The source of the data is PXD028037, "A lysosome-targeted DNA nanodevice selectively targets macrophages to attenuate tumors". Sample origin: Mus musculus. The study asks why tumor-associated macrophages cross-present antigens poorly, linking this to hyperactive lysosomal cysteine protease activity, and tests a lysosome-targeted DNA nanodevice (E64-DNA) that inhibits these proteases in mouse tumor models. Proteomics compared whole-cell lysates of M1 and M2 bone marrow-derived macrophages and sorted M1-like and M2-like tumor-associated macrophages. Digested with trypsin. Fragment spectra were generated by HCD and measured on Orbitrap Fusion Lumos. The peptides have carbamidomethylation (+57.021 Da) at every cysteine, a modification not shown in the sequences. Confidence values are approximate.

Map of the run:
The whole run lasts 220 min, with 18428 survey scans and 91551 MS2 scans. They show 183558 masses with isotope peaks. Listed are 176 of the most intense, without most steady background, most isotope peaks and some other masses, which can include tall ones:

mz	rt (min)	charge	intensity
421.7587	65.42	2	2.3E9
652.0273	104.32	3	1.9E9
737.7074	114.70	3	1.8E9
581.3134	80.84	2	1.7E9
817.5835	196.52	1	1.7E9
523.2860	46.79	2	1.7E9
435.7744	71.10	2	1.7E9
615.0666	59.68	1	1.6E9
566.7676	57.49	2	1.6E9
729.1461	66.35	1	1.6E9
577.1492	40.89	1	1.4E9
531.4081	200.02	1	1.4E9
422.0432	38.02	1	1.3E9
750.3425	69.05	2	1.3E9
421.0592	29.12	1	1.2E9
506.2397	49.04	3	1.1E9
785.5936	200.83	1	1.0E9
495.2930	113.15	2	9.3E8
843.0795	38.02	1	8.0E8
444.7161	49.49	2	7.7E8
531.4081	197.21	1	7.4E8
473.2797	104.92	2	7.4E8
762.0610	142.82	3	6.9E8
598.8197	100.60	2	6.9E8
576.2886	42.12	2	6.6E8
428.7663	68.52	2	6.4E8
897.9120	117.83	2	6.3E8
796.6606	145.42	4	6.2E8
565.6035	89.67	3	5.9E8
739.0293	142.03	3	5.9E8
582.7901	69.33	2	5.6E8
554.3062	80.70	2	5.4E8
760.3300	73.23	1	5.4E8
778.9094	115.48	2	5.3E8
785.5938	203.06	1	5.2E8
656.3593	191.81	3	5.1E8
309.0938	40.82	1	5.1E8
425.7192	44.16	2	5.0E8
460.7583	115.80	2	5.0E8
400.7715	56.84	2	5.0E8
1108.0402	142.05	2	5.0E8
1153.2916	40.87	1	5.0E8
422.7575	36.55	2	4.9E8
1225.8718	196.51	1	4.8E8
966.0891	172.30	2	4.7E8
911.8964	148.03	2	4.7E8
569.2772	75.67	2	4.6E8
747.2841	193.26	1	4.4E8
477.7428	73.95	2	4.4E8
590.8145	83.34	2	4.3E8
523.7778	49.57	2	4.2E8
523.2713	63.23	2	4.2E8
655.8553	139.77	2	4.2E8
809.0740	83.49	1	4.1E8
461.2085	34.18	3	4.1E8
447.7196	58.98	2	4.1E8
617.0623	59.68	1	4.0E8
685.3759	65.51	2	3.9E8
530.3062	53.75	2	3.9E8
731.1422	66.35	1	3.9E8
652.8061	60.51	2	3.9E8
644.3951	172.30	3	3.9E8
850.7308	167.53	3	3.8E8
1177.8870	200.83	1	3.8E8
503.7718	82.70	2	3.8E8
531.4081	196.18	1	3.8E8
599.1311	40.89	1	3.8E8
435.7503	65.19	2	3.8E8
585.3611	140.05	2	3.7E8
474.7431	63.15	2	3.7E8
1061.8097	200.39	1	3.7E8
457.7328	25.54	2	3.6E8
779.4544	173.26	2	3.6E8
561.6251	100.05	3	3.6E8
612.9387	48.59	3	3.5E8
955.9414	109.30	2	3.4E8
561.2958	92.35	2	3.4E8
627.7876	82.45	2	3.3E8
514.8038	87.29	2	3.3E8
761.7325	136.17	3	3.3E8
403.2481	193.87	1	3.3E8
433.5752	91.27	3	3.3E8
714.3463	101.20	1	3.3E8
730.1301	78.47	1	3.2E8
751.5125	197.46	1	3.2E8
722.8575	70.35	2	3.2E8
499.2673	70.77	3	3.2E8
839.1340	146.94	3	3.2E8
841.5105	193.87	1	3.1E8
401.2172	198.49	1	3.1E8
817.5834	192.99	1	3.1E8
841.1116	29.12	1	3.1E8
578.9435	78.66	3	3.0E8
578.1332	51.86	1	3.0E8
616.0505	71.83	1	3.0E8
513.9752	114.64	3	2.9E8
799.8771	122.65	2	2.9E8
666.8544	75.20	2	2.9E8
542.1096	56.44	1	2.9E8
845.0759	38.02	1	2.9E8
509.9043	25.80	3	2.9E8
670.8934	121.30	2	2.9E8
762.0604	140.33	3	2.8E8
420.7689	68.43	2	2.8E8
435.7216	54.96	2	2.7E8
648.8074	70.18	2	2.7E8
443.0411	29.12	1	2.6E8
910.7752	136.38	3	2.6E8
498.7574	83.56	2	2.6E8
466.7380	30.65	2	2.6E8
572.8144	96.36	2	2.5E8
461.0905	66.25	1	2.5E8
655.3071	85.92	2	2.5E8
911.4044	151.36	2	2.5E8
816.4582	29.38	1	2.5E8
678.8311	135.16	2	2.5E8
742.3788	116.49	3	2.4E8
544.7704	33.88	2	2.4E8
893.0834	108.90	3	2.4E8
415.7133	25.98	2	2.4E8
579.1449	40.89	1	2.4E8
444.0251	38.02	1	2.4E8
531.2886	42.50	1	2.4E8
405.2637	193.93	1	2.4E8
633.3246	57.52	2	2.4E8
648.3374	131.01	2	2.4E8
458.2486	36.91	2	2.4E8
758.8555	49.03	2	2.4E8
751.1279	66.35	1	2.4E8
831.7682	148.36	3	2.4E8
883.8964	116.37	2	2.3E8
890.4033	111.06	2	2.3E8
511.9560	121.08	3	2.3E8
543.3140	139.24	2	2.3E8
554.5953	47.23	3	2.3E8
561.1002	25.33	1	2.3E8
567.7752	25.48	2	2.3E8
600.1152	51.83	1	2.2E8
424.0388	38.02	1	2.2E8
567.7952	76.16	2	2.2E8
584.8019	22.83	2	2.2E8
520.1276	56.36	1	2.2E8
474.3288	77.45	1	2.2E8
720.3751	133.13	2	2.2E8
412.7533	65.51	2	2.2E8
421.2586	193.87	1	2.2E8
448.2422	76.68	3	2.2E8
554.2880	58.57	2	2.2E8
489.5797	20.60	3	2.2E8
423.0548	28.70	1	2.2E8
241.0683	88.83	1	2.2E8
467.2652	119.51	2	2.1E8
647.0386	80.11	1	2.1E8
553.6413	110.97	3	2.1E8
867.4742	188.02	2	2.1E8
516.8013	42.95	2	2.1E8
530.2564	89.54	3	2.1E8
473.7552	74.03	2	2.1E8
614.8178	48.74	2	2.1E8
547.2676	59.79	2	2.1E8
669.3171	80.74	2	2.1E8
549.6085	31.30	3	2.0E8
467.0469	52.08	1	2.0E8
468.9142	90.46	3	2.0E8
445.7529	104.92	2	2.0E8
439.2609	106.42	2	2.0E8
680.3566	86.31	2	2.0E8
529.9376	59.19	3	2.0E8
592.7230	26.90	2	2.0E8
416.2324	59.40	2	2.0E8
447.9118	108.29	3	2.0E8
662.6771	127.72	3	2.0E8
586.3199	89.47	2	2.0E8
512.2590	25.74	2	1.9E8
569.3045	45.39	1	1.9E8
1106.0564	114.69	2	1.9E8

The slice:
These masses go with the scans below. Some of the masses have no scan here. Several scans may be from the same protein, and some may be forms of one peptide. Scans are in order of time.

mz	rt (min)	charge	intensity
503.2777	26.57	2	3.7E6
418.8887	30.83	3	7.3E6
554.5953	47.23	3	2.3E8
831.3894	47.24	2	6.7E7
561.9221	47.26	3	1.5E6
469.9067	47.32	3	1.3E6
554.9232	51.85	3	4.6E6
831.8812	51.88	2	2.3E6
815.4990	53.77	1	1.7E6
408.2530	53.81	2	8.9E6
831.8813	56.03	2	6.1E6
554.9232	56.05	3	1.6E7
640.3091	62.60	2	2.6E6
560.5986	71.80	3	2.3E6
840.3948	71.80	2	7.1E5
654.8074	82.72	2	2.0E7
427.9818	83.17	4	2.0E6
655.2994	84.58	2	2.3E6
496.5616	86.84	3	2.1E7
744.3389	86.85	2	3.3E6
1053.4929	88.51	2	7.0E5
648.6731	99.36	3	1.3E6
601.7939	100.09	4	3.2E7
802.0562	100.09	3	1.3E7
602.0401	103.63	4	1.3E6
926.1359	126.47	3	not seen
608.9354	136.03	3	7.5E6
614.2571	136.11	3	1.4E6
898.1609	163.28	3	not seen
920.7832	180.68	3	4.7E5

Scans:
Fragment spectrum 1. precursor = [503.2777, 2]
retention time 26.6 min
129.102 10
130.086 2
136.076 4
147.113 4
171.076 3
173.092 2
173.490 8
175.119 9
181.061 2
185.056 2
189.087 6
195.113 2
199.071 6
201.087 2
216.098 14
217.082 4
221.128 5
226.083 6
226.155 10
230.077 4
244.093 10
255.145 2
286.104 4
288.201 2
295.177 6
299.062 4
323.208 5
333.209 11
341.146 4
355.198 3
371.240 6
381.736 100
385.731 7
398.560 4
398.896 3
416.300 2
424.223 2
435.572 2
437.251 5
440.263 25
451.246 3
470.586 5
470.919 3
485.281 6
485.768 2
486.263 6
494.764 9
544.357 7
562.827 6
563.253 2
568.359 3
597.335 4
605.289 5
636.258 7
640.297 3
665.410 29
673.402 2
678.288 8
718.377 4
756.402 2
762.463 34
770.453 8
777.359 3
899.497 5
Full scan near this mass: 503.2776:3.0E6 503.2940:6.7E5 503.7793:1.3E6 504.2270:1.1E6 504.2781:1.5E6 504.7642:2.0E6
Ion assignments: 175.119 y1 +R | 440.263 y4 +PAP | 568.359 y5 +K | 665.410 y6 +P | 333.209 y6^2+ | 762.463 y7 +P | 381.736 y7^2+ | 244.093 b2 +NE | 341.146 b3 +P | 255.145 y2-NH3 | 437.251 y8-H2O^2+ | 226.083 b2-H2O | 216.098 a2 | 494.764 prec-NH3^2+ | 195.113 internal PP | 226.155 internal PK | 323.208 internal PPK
Candidates: {"NEPPKPAPR": "99%"}

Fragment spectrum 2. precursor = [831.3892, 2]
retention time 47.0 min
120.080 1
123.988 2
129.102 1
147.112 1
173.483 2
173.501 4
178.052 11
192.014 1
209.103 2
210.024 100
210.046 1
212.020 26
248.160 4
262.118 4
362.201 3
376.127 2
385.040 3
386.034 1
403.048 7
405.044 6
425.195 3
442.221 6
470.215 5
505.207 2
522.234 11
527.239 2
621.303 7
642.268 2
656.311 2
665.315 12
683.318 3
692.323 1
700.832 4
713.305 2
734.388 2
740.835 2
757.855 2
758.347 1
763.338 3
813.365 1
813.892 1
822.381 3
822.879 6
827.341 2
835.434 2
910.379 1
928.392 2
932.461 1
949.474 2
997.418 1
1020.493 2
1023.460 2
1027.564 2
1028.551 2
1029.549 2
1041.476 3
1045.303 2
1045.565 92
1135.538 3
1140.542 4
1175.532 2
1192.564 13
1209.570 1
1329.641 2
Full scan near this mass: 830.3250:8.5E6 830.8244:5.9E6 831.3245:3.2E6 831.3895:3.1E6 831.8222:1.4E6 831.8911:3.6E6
Ion assignments: 147.112 y1 +K | 248.160 y2 +T | 362.201 y3 +N | 522.234 y4 +C | 621.303 y5 +V | 734.388 y6 +I | 835.434 y7 +T | 949.474 y8 +N | 1135.538 y10 +DA | 1192.564 y11 +G | 1329.641 y12 +H | 665.315 y12^2+ | 700.832 y13^2+ +A | 757.855 y14^2+ +N | 262.118 b2 +FN | 470.215 b4 +AH | 527.239 b5 +G | 642.268 b6 +D | 713.305 b7 +A | 827.341 b8 +N | 928.392 b9 +T | 1041.476 b10 +I | 1140.542 b11 +V | 758.347 b14^2+ +CNT | 129.102 y1-H2O | 505.207 y4-NH3 | 932.461 y8-NH3 | 1175.532 y11-NH3 | 656.311 y12-H2O^2+ | 692.323 y13-NH3^2+ | 910.379 b9-H2O | 1023.460 b10-H2O | 442.221 a4 | 822.381 prec-H2O^2+ | 822.879 prec-NH3^2+ | 376.127 internal CNT | 120.080 immonium F
Candidates: {"FNAHGDANTIVCNTK": "99%"}

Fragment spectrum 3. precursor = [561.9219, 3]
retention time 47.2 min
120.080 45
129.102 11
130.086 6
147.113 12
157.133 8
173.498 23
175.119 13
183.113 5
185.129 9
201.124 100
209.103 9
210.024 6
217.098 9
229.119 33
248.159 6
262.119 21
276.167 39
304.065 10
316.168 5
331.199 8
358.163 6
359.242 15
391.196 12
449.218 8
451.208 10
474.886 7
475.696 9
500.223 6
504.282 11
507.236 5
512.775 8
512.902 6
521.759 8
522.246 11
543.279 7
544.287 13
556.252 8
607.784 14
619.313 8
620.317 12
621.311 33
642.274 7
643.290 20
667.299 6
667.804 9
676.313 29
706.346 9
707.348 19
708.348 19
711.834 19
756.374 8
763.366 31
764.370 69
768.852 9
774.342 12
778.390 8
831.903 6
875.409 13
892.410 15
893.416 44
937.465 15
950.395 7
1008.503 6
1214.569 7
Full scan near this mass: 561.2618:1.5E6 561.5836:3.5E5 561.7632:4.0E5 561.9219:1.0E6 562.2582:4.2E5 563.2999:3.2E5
Ion assignments: no assignments
Candidates: no confident match

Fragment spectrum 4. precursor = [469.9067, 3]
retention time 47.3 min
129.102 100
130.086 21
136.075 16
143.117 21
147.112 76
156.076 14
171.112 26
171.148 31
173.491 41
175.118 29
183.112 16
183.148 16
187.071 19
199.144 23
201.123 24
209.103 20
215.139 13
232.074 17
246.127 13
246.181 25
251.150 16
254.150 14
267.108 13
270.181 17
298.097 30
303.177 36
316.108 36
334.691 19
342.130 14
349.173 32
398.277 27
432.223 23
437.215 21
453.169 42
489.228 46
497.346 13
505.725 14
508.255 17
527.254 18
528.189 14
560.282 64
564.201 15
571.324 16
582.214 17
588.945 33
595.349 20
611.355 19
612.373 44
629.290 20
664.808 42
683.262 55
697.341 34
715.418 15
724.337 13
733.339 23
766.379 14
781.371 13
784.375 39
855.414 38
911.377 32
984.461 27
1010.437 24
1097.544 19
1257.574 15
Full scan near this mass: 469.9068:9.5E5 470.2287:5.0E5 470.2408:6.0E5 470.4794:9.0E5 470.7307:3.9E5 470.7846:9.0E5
Ion assignments: 156.076 y1 +H | 316.108 y2 +C | 453.169 y3 +H | 582.214 y4 +E | 683.262 y5 +T | 342.130 y5^2+ | 911.377 y7 +DI | 1010.437 y8 +V | 505.725 y8^2+ | 398.277 b4 | 497.346 b5 +V | 612.373 b6 +D | 298.097 y2-H2O | 564.201 y4-H2O | 183.112 b2-NH3 | 595.349 b6-NH3 | 270.181 internal AVV | 528.189 internal TEHC
Candidates: {"KAVVVDITEHCH": "99%"}
Further peaks fit a co-eluting peptide: IGELHACIEASHQEQR, 4+, precursor 470.23. Ions: 171.112 b2 | 175.118 y1 | 303.177 y2 | 432.223 y3 | 560.282 y4 | 697.341 y5 | 781.371 b7 | 784.375 y6 | 855.414 y7 | 1097.544 y9 | 1257.574 y10

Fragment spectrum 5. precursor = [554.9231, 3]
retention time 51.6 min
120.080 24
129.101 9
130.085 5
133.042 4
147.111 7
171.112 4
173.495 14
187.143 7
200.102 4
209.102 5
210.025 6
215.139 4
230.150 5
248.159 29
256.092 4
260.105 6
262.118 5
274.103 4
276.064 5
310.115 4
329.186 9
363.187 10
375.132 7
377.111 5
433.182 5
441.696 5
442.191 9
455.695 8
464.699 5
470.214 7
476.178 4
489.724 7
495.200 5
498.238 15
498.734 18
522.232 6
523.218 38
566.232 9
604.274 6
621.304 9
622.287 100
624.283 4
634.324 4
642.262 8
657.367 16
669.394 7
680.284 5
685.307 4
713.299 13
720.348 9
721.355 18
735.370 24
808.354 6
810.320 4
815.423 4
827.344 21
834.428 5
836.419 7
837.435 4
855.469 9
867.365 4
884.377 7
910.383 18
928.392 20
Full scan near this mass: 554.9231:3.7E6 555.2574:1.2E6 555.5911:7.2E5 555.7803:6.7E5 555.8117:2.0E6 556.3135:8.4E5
Relative to scan 2, this peptide measures about 0.98 Da heavier. Recurring here: scan 2's b2, b4, b6, b7, b8, b9, y1 and y2. Shifted by that mass: that scan's y3 to 363.187, y4 to 523.218, y5 to 622.287, y6 to 735.370, y7 to 836.419.
Ion assignments: 147.111 y1 +K | 248.159 y2 +T | 363.187 y3 +N[+0.9840] | 523.218 y4 +C | 622.287 y5 +V | 735.370 y6 +I | 836.419 y7 +T | 262.118 b2 +FN | 470.214 b4 +AH | 642.262 b6 +GD | 713.299 b7 +A | 827.344 b8 +N | 928.392 b9 +T | 464.699 b9^2+ | 129.101 y1-H2O | 130.085 y1-NH3 | 230.150 y2-H2O | 604.274 y5-H2O | 810.320 b8-NH3 | 910.383 b9-H2O | 455.695 b9-H2O^2+ | 685.307 a7 | 187.143 internal TI-CO | 209.102 internal AH | 215.139 internal TI | 260.105 internal VC | 276.064 internal CN[+0.9840] | 310.115 internal HGD | 375.132 internal VCN[+0.9840] | 377.111 internal CN[+0.9840]T | 476.178 internal VCN[+0.9840]T | 120.080 immonium F | 133.042 immonium C(cam)
Candidates: {"FNAHGDANTIVCN[+0.9840]TK": "99%"}

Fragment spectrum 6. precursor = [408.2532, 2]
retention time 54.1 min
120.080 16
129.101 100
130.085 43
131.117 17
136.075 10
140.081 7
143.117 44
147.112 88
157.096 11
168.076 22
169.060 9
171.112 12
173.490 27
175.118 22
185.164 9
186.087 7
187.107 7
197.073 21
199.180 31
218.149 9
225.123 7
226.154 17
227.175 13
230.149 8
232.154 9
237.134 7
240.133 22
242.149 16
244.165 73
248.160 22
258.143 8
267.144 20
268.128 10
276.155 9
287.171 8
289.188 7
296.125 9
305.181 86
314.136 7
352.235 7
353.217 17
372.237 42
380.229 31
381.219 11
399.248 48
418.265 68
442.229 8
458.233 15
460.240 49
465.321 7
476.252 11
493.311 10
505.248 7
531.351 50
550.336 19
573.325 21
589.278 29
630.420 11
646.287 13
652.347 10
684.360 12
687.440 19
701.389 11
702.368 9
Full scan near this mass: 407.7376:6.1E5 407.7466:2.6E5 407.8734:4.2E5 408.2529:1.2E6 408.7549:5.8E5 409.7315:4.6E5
Ion assignments: 147.112 y1 +K | 248.160 y2 +T | 305.181 y3 +G | 418.265 y4 +L | 531.351 y5 +L | 630.420 y6 +V | 687.440 y7 +G | 186.087 b2 +QG | 129.101 y1-H2O | 130.085 y1-NH3 | 230.149 y2-H2O | 287.171 y3-H2O | 168.076 b2-H2O | 169.060 b2-NH3 | 267.144 b3-H2O | 268.128 b3-NH3 | 380.229 b4-H2O | 493.311 b5-H2O | 550.336 b6-H2O | 399.248 prec-H2O^2+ | 143.117 internal LG-CO | 157.096 internal GV | 171.112 internal LG | 199.180 internal LL-CO | 227.175 internal LL
Candidates: {"QGVLLGTK": "99%"}

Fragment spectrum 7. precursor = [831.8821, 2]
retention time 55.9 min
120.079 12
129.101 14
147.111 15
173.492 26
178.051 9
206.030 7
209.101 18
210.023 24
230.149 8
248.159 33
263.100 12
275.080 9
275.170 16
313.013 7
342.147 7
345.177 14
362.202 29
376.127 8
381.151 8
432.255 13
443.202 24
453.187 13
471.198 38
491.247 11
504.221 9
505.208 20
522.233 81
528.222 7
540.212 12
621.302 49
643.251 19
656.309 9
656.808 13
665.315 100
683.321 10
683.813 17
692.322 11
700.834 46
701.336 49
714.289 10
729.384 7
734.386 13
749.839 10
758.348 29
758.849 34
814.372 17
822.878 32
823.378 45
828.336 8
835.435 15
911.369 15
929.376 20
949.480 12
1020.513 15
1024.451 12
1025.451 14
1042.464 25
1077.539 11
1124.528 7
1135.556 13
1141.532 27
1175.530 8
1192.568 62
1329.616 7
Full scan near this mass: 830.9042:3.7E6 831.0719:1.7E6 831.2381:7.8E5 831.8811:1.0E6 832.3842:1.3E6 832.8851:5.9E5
Compared with scan 2, this peptide measures about 0.99 Da heavier. Shared peaks include that scan's y6, y7, y8, y10, y11, y12, y12^2+ and y13^2+. Moved by the same mass: scan 2's b2 to 263.100, b4 to 471.198, b5 to 528.222, b6 to 643.251, b7 to 714.289.
Ion assignments: 147.111 y1 +K | 248.159 y2 +T | 362.202 y3 +N | 522.233 y4 +C | 621.302 y5 +V | 734.386 y6 +I | 835.435 y7 +T | 949.480 y8 +N | 1020.513 y9 +A | 1135.556 y10 +D | 1192.568 y11 +G | 1329.616 y12 +H | 665.315 y12^2+ | 700.834 y13^2+ +A | 758.348 y14^2+ +N[+0.9840] | 263.100 b2 +FN[+0.9840] | 471.198 b4 +AH | 528.222 b5 +G | 643.251 b6 +D | 714.289 b7 +A | 828.336 b8 +N | 929.376 b9 +T | 1042.464 b10 +I | 1141.532 b11 +V | 129.101 y1-H2O | 230.149 y2-H2O | 345.177 y3-NH3 | 504.221 y4-H2O | 505.208 y4-NH3 | 1175.530 y11-NH3 | 656.309 y12-H2O^2+ | 656.808 y12-NH3^2+ | 692.322 y13-NH3^2+ | 749.839 y14-NH3^2+ | 453.187 b4-H2O | 911.369 b9-H2O | 1024.451 b10-H2O | 1025.451 b10-NH3 | 443.202 a4 | 822.878 prec-H2O^2+ | 823.378 prec-NH3^2+ | 209.101 internal AH | 275.080 internal CN | 376.127 internal CNT | 381.151 internal N[+0.9840]AHG | 120.079 immonium F | 701.336 y13^2+ M+1 | 758.849 y14^2+ M+1
Candidates: {"FN[+0.9840]AHGDANTIVCNTK": "99%"}

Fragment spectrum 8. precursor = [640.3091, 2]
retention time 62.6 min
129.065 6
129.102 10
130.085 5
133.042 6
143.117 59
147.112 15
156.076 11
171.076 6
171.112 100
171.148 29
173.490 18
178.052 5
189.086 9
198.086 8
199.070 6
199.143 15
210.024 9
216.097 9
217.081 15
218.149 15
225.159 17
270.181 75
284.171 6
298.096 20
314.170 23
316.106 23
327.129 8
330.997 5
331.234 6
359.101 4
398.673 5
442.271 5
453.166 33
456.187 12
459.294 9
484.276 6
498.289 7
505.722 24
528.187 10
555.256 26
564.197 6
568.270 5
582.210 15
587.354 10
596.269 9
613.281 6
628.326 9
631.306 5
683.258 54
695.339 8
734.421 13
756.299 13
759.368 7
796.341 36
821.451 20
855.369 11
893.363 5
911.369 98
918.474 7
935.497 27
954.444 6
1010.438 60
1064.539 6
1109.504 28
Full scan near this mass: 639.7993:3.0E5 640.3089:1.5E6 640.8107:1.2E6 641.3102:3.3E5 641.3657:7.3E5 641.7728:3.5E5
Compared with scan 4, this peptide measures about 128.09 Da lighter. The peaks in common include that scan's y1, y2, y3, y4, y5, y7, y8 and y8^2+. Shifted by that mass: scan 4's b4 to 270.181 (b3 here), b6 to 484.276 (b5 here).
Ion assignments: 156.076 y1 +H | 316.106 y2 +C | 453.166 y3 +H | 582.210 y4 +E | 683.258 y5 +T | 796.341 y6 +I | 398.673 y6^2+ | 911.369 y7 +D | 456.187 y7^2+ | 1010.438 y8 +V | 505.722 y8^2+ | 1109.504 y9 +V | 555.256 y9^2+ | 171.112 b2 +AV | 270.181 b3 +V | 484.276 b5 +VD | 298.096 y2-H2O | 564.197 y4-H2O | 893.363 y7-H2O | 143.117 a2 | 631.306 prec-H2O^2+ | 171.148 internal VV-CO | 199.143 internal VV | 314.170 internal VVD | 528.187 internal TEHC | 133.042 immonium C(cam)
Candidates: {"AVVVDITEHCH": "99%"}
Further peaks fit a co-eluting peptide: GASENSFQQLAK, 2+, precursor 640.32. Ions: 129.065 b2 | 147.112 y1 | 216.097 b3 | 218.149 y2 | 331.234 y3 | 459.294 y4 | 587.354 y5 | 734.421 y6 | 821.451 y7 | 935.497 y8 | 1064.539 y9

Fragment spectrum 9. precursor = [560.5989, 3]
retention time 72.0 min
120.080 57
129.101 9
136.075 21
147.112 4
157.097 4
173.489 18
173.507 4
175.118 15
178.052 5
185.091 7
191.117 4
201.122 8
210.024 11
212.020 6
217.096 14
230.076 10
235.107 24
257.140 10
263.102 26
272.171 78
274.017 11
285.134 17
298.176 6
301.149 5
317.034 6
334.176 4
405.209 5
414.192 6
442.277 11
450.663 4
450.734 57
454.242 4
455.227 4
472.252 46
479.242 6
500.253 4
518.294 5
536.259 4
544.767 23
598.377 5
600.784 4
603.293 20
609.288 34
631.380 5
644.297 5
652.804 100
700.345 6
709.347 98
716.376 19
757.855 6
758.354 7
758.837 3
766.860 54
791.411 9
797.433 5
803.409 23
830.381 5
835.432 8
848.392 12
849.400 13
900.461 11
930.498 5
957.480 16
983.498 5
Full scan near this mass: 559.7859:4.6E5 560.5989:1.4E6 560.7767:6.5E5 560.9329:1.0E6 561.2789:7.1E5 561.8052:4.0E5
Ion assignments: 175.118 y1 +R | 442.277 y4 +PGL | 598.377 y5 +R | 544.767 y9^2+ | 609.288 y10^2+ +E | 652.804 y11^2+ +S | 709.347 y12^2+ +L | 766.860 y13^2+ +D | 263.102 b2 +FD | 797.433 y7-NH3 | 536.259 y9-NH3^2+ | 644.297 y11-NH3^2+ | 700.345 y12-H2O^2+ | 757.855 y13-H2O^2+ | 235.107 a2 | 201.122 internal LS | 120.080 immonium F | 758.354 y13-H2O^2+ M+1
Candidates: {"FDLSENCSERPGLR": "99%"}
Further peaks fit a co-eluting peptide: YGPSLMPGGNK, 2+, precursor 560.78. Ions: 147.112 y1 | 472.252 y5 | 603.293 y6 | 716.376 y7 | 803.409 y8 | 900.461 y9 | 957.480 y10

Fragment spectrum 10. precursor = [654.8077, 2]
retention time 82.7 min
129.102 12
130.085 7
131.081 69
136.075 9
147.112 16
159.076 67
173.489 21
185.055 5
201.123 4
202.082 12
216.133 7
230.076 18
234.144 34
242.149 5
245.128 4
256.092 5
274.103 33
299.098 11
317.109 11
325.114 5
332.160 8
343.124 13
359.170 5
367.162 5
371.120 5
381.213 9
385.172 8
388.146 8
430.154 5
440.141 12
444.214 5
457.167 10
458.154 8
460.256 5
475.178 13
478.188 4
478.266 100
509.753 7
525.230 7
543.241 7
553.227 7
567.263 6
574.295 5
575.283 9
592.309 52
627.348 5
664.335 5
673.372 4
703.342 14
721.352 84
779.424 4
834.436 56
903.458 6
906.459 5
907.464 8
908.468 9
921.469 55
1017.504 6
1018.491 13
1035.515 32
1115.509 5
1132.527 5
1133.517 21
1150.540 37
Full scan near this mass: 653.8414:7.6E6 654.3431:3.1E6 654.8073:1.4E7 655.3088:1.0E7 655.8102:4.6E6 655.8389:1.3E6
Ion assignments: 147.112 y1 +K | 234.144 y2 +S | 381.213 y3 +F | 478.266 y4 +P | 592.309 y5 +N | 721.352 y6 +E | 834.436 y7 +L | 921.469 y8 +S | 1035.515 y9 +N | 1150.540 y10 +D | 159.076 b2 +SA | 274.103 b3 +D | 388.146 b4 +N | 475.178 b5 +S | 129.102 y1-H2O | 130.085 y1-NH3 | 216.133 y2-H2O | 460.256 y4-H2O | 574.295 y5-H2O | 575.283 y5-NH3 | 703.342 y6-H2O | 903.458 y8-H2O | 1017.504 y9-H2O | 1018.491 y9-NH3 | 1132.527 y10-H2O | 1133.517 y10-NH3 | 567.263 y10-NH3^2+ | 256.092 b3-H2O | 371.120 b4-NH3 | 457.167 b5-H2O | 458.154 b5-NH3 | 131.081 a2 | 201.123 internal SL | 202.082 internal NS | 230.076 internal DN | 245.128 internal PF | 299.098 internal DNS-H2O | 317.109 internal DNS | 332.160 internal PFS | 359.170 internal NPF
Candidates: {"SADNSLENPFSK": "99%"}

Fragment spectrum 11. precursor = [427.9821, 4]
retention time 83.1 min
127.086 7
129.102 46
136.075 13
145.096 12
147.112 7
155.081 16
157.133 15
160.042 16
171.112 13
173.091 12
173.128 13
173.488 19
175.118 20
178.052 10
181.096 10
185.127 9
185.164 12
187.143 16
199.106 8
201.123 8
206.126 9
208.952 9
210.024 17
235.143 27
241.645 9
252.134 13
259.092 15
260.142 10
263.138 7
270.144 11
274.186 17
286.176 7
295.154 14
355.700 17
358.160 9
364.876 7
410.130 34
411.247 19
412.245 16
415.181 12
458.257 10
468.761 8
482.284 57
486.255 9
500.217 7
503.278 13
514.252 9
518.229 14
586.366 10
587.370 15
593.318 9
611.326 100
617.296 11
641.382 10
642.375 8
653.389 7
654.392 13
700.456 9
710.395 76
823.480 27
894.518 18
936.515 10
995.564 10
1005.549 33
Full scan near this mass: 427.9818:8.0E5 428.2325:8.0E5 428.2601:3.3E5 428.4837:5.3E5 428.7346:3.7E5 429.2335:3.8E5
Ion assignments: 175.118 y1 +R | 274.186 y2 +V | 411.247 y3 +H | 206.126 y3^2+ | 482.284 y4 +A | 241.645 y4^2+ | 611.326 y5 +E | 710.395 y6 +V | 355.700 y6^2+ | 823.480 y7 +L | 412.245 y7^2+ | 894.518 y8 +A | 995.564 y9 +T | 364.876 y10^3+ +P | 260.142 b2 +MK | 518.229 b4 +EE | 617.296 b5 +V | 593.318 y5-H2O | 500.217 b4-H2O | 145.096 internal TA-CO | 155.081 internal TA-H2O | 157.133 internal AL-CO | 171.112 internal PT-CO | 173.091 internal TA | 181.096 internal PT-H2O | 185.127 internal AL | 199.106 internal PT | 252.134 internal PTA-H2O | 259.092 internal EE | 270.144 internal PTA | 286.176 internal TAL | 358.160 internal EEV | 486.255 internal KEEV
Candidates: {"MKEEVPTALVEAHVR": "99%"}

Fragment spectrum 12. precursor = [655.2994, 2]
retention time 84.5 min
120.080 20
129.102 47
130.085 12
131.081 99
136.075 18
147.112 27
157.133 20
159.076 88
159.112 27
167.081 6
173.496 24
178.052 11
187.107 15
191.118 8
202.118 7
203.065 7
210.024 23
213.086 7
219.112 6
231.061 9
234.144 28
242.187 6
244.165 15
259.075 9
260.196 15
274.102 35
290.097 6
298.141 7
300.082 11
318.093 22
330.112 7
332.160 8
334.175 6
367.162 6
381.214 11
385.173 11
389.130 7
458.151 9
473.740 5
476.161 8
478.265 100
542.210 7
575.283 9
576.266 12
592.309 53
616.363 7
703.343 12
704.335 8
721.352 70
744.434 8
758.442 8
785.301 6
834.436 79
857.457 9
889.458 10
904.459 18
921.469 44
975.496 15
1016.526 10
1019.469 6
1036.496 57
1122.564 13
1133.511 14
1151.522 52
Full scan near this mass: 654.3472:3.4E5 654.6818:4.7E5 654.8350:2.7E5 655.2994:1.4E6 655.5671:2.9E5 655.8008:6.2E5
Relative to scan 10, this peptide measures about 0.98 Da heavier. Shared peaks include that scan's y1, y2, y3, y4, y5, y6, y7 and y8. Moved by the same mass: scan 10's b4 to 389.130, b5 to 476.161, y9 to 1036.496, y10 to 1151.522.
Ion assignments: 147.112 y1 +K | 234.144 y2 +S | 381.214 y3 +F | 478.265 y4 +P | 592.309 y5 +N | 721.352 y6 +E | 834.436 y7 +L | 921.469 y8 +S | 1036.496 y9 +N[+0.9840] | 1151.522 y10 +D | 576.266 y10^2+ | 159.076 b2 +SA | 274.102 b3 +D | 389.130 b4 +N[+0.9840] | 476.161 b5 +S | 129.102 y1-H2O | 130.085 y1-NH3 | 575.283 y5-NH3 | 703.343 y6-H2O | 704.335 y6-NH3 | 1019.469 y9-NH3 | 1133.511 y10-H2O | 458.151 b5-H2O | 131.081 a2 | 203.065 internal N[+0.9840]S | 231.061 internal DN[+0.9840] | 300.082 internal DN[+0.9840]S-H2O | 318.093 internal DN[+0.9840]S | 332.160 internal PFS | 120.080 immonium F
Candidates: {"SADN[+0.9840]SLENPFSK": "99%"}

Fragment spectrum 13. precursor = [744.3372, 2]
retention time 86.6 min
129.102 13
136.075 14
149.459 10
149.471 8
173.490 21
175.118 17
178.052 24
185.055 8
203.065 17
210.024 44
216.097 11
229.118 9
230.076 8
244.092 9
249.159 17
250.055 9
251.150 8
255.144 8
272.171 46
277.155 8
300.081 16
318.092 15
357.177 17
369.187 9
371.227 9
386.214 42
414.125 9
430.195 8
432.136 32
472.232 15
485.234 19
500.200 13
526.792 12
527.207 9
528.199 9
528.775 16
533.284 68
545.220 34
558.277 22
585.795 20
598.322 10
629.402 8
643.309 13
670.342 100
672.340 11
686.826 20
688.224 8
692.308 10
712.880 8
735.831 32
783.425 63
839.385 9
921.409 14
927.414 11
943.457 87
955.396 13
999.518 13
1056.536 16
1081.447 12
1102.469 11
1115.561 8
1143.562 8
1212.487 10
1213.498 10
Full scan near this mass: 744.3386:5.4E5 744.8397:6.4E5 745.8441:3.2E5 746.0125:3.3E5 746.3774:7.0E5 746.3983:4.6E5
Ion assignments: 175.118 y1 +R | 272.171 y2 +P | 386.214 y3 +N | 533.284 y4 +F | 670.342 y5 +H | 783.425 y6 +L | 943.457 y7 +C | 472.232 y7^2+ | 1056.536 y8 +L | 528.775 y8^2+ | 585.795 y9^2+ +N | 643.309 y10^2+ +N[+0.9840] | 686.826 y11^2+ +S | 203.065 b2 +DS | 318.092 b3 +N[+0.9840] | 432.136 b4 +N | 545.220 b5 +L | 955.396 b8 +CLH | 1102.469 b9 +F | 255.144 y2-NH3 | 369.187 y3-NH3 | 185.055 b2-H2O | 300.081 b3-H2O | 414.125 b4-H2O | 527.207 b5-H2O | 528.199 b5-NH3 | 688.224 b6-NH3 | 735.831 prec-NH3^2+ | 230.076 internal N[+0.9840]N | 251.150 internal LH | 430.195 internal SN[+0.9840]NL
Candidates: {"DSN[+0.9840]NLCLHFNPR": "99%"}

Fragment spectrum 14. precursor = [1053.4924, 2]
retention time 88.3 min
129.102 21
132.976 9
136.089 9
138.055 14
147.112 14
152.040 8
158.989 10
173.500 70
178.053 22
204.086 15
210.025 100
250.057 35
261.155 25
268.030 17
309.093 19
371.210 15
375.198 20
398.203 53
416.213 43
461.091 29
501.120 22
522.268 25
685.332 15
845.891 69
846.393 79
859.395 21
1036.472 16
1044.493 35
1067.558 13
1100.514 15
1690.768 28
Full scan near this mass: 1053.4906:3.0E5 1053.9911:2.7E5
Ion assignments: 147.112 y1 +K | 261.155 y2 +N | 375.198 y3 +N | 522.268 y4 +F | 685.332 y5 +Y | 859.395 y7 +SS | 1690.768 y16 | 845.891 y16^2+ | 416.213 b4 | 1100.514 b12 | 129.102 y1-H2O | 398.203 b4-H2O | 1044.493 prec-H2O^2+ | 846.393 y16^2+ M+1
Candidates: {"KGETPPSGTSSAFSSYFNNK": "90%"}

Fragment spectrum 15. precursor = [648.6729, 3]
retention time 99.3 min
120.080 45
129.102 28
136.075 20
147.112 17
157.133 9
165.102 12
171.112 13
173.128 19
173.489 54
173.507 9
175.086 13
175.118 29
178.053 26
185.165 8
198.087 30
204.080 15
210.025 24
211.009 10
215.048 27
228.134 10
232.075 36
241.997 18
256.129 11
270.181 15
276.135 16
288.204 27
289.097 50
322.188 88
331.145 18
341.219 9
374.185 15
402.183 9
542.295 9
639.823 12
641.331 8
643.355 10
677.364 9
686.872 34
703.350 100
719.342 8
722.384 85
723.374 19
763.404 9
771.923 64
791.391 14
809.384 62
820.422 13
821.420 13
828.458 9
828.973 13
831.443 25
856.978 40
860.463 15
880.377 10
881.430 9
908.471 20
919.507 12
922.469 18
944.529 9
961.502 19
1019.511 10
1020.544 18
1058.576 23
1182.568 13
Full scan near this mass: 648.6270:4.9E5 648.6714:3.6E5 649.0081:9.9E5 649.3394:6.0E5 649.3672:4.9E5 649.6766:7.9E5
Ion assignments: 147.112 y1 +K | 703.350 y6 | 831.443 y7 +K | 944.529 y8 +L | 1058.576 y9 +N | 643.355 y11^2+ +NL | 686.872 y12^2+ +S | 722.384 y13^2+ +A | 771.923 y14^2+ +V | 828.458 y15^2+ +L | 856.978 y16^2+ +G | 232.075 b2 +AC | 289.097 b3 +G | 402.183 b4 +L | 129.102 y1-H2O | 763.404 y14-NH3^2+ | 204.080 a2 | 374.185 a4 | 270.181 internal GLV | 331.145 internal CGL | 341.219 internal LNL
Candidates: {"ACGLVASNLNLKPGECLK": "99%"}

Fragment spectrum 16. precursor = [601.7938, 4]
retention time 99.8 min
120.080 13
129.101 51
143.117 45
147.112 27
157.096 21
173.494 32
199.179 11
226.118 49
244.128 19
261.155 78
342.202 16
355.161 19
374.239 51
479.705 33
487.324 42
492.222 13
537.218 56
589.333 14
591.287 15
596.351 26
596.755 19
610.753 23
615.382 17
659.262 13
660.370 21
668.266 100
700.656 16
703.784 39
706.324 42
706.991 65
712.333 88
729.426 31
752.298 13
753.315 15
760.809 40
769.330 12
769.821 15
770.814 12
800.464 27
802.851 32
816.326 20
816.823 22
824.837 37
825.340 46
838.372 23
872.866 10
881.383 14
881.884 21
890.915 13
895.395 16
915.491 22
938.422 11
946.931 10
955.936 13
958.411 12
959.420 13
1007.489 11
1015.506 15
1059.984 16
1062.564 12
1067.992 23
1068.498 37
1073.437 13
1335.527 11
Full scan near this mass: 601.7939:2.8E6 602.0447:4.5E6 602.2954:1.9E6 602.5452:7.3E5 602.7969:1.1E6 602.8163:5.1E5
Ion assignments: 147.112 y1 +K | 261.155 y2 +N | 374.239 y3 +L | 487.324 y4 +L | 615.382 y5 +Q | 729.426 y6 +N | 800.464 y7 +A | 915.491 y8 +D | 1062.564 y9 +F | 890.915 y15^2+ | 1067.992 y18^2+ +PQE | 712.333 y18^3+ | 157.096 b2 +VG | 802.851 b14^2+ | 838.372 b15^2+ +A | 895.395 b16^2+ +N | 959.420 b17^2+ +Q | 244.128 y2-NH3 | 946.931 y16-NH3^2+ | 129.101 a2 | 355.161 internal PQE | 492.222 internal PQEH | 591.287 internal PQEHV | 120.080 immonium F | 1068.498 y18^2+ M+1
Candidates: {"VGIPQEHVDHDDFDANQLLNK": "99%"}

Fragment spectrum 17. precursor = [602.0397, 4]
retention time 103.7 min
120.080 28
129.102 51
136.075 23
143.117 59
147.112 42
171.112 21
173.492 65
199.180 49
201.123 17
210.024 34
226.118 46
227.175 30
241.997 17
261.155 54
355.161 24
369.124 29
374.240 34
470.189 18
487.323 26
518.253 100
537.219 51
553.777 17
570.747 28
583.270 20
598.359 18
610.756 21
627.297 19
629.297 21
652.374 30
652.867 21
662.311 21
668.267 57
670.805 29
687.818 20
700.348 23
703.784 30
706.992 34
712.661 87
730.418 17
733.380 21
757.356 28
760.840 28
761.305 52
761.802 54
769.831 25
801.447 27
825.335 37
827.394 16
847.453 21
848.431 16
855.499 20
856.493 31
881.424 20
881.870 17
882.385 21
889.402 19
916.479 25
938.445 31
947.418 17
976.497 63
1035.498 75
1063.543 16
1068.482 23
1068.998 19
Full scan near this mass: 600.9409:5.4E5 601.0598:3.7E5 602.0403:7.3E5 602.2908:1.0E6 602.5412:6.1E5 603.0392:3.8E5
Compared with scan 16, the neutral mass is about 0.98 Da heavier. Recurring here: scan 16's y1, y2, y3 and y4. Shifted by that mass, divided by the ion's charge: scan 16's y6 to 730.418, y7 to 801.447, y8 to 916.479, y9 to 1063.543, y18^2+ to 1068.482.
Ion assignments: 147.112 y1 +K | 261.155 y2 +N | 374.240 y3 +L | 487.323 y4 +L | 730.418 y6 +N[+0.9840]Q | 801.447 y7 +A | 916.479 y8 +D | 1063.543 y9 +F | 1068.482 y18^2+ | 712.661 y18^3+ | 598.359 y5-NH3 | 947.418 y16-NH3^2+ | 129.102 a2 | 355.161 internal PQE | 120.080 immonium F
Candidates: {"VGIPQEHVDHDDFDAN[+0.9840]QLLNK": "85%", "none of these": "15%"}

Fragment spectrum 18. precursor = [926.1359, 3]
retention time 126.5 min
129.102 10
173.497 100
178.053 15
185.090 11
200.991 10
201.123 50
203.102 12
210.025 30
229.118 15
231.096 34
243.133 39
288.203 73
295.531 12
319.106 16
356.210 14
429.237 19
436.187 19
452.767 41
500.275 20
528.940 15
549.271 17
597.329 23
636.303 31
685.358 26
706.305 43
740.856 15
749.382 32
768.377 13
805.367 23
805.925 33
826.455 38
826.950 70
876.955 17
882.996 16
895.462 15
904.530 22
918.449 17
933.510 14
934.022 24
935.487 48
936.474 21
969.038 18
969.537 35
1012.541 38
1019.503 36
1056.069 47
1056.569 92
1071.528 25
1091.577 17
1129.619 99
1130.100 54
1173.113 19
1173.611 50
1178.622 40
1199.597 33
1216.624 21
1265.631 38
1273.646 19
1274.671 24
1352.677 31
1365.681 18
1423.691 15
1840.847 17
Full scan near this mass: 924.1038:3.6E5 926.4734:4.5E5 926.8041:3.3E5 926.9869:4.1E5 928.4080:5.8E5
Ion assignments: 288.203 y2 +LR | 500.275 y4 +PD | 597.329 y5 +P | 904.530 y8 +PPL | 452.767 y8^2+ | 1129.619 y11 +PGA | 826.455 y16^2+ | 882.996 y17^2+ +L | 933.510 y18^2+ +T | 969.038 y19^2+ +A | 1012.541 y20^2+ +S | 1056.069 y21^2+ +S | 1173.113 y23^2+ +SF | 1216.624 y24^2+ +S | 1273.646 y25^2+ +N | 231.096 b2 +TE | 203.102 a2 | 826.950 y16^2+ M+1 | 969.537 y19^2+ M+1 | 1056.569 y21^2+ M+1 | 1173.611 y23^2+ M+1
Candidates: {"TENSSFSSATLPRPGDPGAPPLPPDLR": "99%"}
Further peaks fit a co-eluting peptide: SLVEASSSGVSVLSLCEK, 2+, precursor 926.47. Ions: 201.123 b2 | 436.187 y3 | 549.271 y4 | 636.303 y5 | 749.382 y6 | 935.487 y8 | 1091.577 y10 | 1265.631 y12 | 1352.677 y13

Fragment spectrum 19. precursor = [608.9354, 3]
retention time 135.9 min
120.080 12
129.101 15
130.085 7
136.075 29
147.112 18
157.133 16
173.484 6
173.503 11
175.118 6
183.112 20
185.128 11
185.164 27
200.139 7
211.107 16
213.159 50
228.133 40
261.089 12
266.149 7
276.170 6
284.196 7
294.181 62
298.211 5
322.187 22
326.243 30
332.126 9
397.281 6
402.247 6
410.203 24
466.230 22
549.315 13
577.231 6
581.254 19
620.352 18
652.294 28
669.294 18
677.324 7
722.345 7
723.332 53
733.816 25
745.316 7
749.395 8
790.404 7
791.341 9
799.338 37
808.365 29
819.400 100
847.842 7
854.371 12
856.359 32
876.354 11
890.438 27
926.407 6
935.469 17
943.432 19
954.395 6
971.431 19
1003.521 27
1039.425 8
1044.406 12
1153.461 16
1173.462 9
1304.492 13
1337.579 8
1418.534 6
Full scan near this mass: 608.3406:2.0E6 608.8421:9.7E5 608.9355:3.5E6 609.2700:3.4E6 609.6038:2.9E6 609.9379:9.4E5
Ion assignments: no assignments
Candidates: unidentified

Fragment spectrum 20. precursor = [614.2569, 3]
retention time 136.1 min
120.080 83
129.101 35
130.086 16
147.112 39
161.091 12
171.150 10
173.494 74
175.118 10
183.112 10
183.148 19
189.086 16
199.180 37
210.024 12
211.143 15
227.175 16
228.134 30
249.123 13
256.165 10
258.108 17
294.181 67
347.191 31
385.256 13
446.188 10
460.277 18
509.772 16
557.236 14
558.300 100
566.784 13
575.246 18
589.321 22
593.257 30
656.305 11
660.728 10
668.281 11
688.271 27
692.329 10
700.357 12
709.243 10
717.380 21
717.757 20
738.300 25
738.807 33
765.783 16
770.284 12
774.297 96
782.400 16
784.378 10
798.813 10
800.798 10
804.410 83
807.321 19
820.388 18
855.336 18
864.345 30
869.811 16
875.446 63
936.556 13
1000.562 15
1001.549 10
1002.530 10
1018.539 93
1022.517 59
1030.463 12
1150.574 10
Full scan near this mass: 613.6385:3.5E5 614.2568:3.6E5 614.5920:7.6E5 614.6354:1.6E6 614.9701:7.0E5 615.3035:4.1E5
Ion assignments: no assignments
Candidates: no peptide assigned

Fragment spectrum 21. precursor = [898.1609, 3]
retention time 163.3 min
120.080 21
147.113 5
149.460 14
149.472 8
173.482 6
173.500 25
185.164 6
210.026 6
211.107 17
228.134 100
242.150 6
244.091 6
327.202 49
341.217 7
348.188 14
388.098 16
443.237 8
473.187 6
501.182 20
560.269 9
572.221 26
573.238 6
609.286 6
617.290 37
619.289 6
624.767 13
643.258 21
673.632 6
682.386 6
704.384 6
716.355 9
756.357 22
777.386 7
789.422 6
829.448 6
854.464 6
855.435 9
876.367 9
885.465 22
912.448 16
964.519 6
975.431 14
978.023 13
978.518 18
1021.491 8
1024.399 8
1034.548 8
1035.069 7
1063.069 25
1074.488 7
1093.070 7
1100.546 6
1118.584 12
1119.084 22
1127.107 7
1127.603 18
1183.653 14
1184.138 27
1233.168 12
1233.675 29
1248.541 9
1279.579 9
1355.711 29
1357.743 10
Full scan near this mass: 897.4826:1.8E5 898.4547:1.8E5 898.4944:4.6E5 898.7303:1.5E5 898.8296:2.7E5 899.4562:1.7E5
Ion assignments: no assignments
Candidates: unassigned

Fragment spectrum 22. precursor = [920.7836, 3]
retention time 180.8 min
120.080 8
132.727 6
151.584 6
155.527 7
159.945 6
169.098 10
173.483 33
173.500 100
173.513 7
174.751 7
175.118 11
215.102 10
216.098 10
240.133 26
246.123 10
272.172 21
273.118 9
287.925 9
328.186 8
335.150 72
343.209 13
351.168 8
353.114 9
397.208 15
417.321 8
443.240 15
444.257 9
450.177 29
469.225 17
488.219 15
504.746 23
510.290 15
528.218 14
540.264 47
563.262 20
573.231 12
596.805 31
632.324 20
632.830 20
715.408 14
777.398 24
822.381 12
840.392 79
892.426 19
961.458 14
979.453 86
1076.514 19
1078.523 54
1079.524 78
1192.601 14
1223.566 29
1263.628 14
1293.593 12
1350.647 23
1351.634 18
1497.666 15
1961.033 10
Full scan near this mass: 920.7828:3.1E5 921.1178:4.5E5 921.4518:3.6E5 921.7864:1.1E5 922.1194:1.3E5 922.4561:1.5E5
Ion assignments: 175.118 y1 +R | 335.150 y2 +C | 450.177 y3 +D | 563.262 y4 +L | 777.398 y6 +TL | 892.426 y7 +D | 979.453 y8 +S | 1078.523 y9 +V | 1293.593 y11 +SQ | 1350.647 y12 +G | 573.231 b6 | 840.392 b9 +PGI | 1079.524 b12 +PAA | 1192.601 b13 +L | 1263.628 b14 +A | 961.458 y8-H2O | 822.381 b9-H2O | 169.098 internal AP | 216.098 internal SQ | 240.133 internal PAA | 273.118 internal GSQ | 120.080 immonium F
Candidates: {"MPGTDAPGIPAALAFGSQVSDTLLDCR": "95%"}

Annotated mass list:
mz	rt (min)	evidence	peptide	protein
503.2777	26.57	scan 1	NEPPKPAPR	Dab2
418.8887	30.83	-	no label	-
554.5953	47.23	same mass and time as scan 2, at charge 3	FNAHGDANTIVCNTK	Lgals1
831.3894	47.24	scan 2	FNAHGDANTIVCNTK	Lgals1
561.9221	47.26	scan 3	no label	-
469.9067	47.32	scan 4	KAVVVDITEHCH	Slc31a1
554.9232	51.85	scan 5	FNAHGDANTIVCN[+0.9840]TK	Lgals1
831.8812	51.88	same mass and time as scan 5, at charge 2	FNAHGDANTIVCN[+0.9840]TK	Lgals1
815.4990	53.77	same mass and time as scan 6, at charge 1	QGVLLGTK	Dab2
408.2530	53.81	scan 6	QGVLLGTK	Dab2
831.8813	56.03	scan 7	FN[+0.9840]AHGDANTIVCNTK	Lgals1
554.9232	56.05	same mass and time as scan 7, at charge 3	FN[+0.9840]AHGDANTIVCNTK	Lgals1
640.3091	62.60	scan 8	AVVVDITEHCH	Slc31a1
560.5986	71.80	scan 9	FDLSENCSERPGLR	Dctn1
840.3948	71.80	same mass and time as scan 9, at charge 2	FDLSENCSERPGLR	Dctn1
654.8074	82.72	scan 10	SADNSLENPFSK	Dab2
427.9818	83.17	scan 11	MKEEVPTALVEAHVR	Smarcc2
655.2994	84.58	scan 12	SADN[+0.9840]SLENPFSK	Dab2
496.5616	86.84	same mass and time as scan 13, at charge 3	DSN[+0.9840]NLCLHFNPR	Lgals1
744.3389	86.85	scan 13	DSN[+0.9840]NLCLHFNPR	Lgals1
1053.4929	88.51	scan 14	KGETPPSGTSSAFSSYFNNK	Dab2
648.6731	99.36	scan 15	ACGLVASNLNLKPGECLK	Lgals1
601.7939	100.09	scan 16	VGIPQEHVDHDDFDANQLLNK	Dab2
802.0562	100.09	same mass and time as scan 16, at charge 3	VGIPQEHVDHDDFDANQLLNK	Dab2
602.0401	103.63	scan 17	VGIPQEHVDHDDFDAN[+0.9840]QLLNK	Dab2
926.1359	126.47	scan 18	TENSSFSSATLPRPGDPGAPPLPPDLR	Bcl10
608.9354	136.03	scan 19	no label	-
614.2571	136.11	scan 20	no label	-
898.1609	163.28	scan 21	no label	-
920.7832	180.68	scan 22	MPGTDAPGIPAALAFGSQVSDTLLDCR	Dctn1

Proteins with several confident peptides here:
- Scans 1, 6, 10, 12, 14, 16 and 17: 5 peptides of Disabled homolog 2 (Dab2, P98078). These scans cover residues 668-708 and 710-738 of its 766 residues.
- Scans 2, 5, 7, 13 and 15: 3 peptides of Galectin-1 (Lgals1, P16045). These scans cover residues 2-19 and 38-64 of its 135 residues.
- Scans 4 and 8: 2 peptides of High affinity copper uptake protein 1 (Slc31a1, Q8K211). These scans cover residues 185-196 of its 196 residues.
- Scans 9 and 22: 2 peptides of Dynactin subunit 1 (Dctn1, O08788). These scans cover residues 630-643 and 805-831 of its 1281 residues.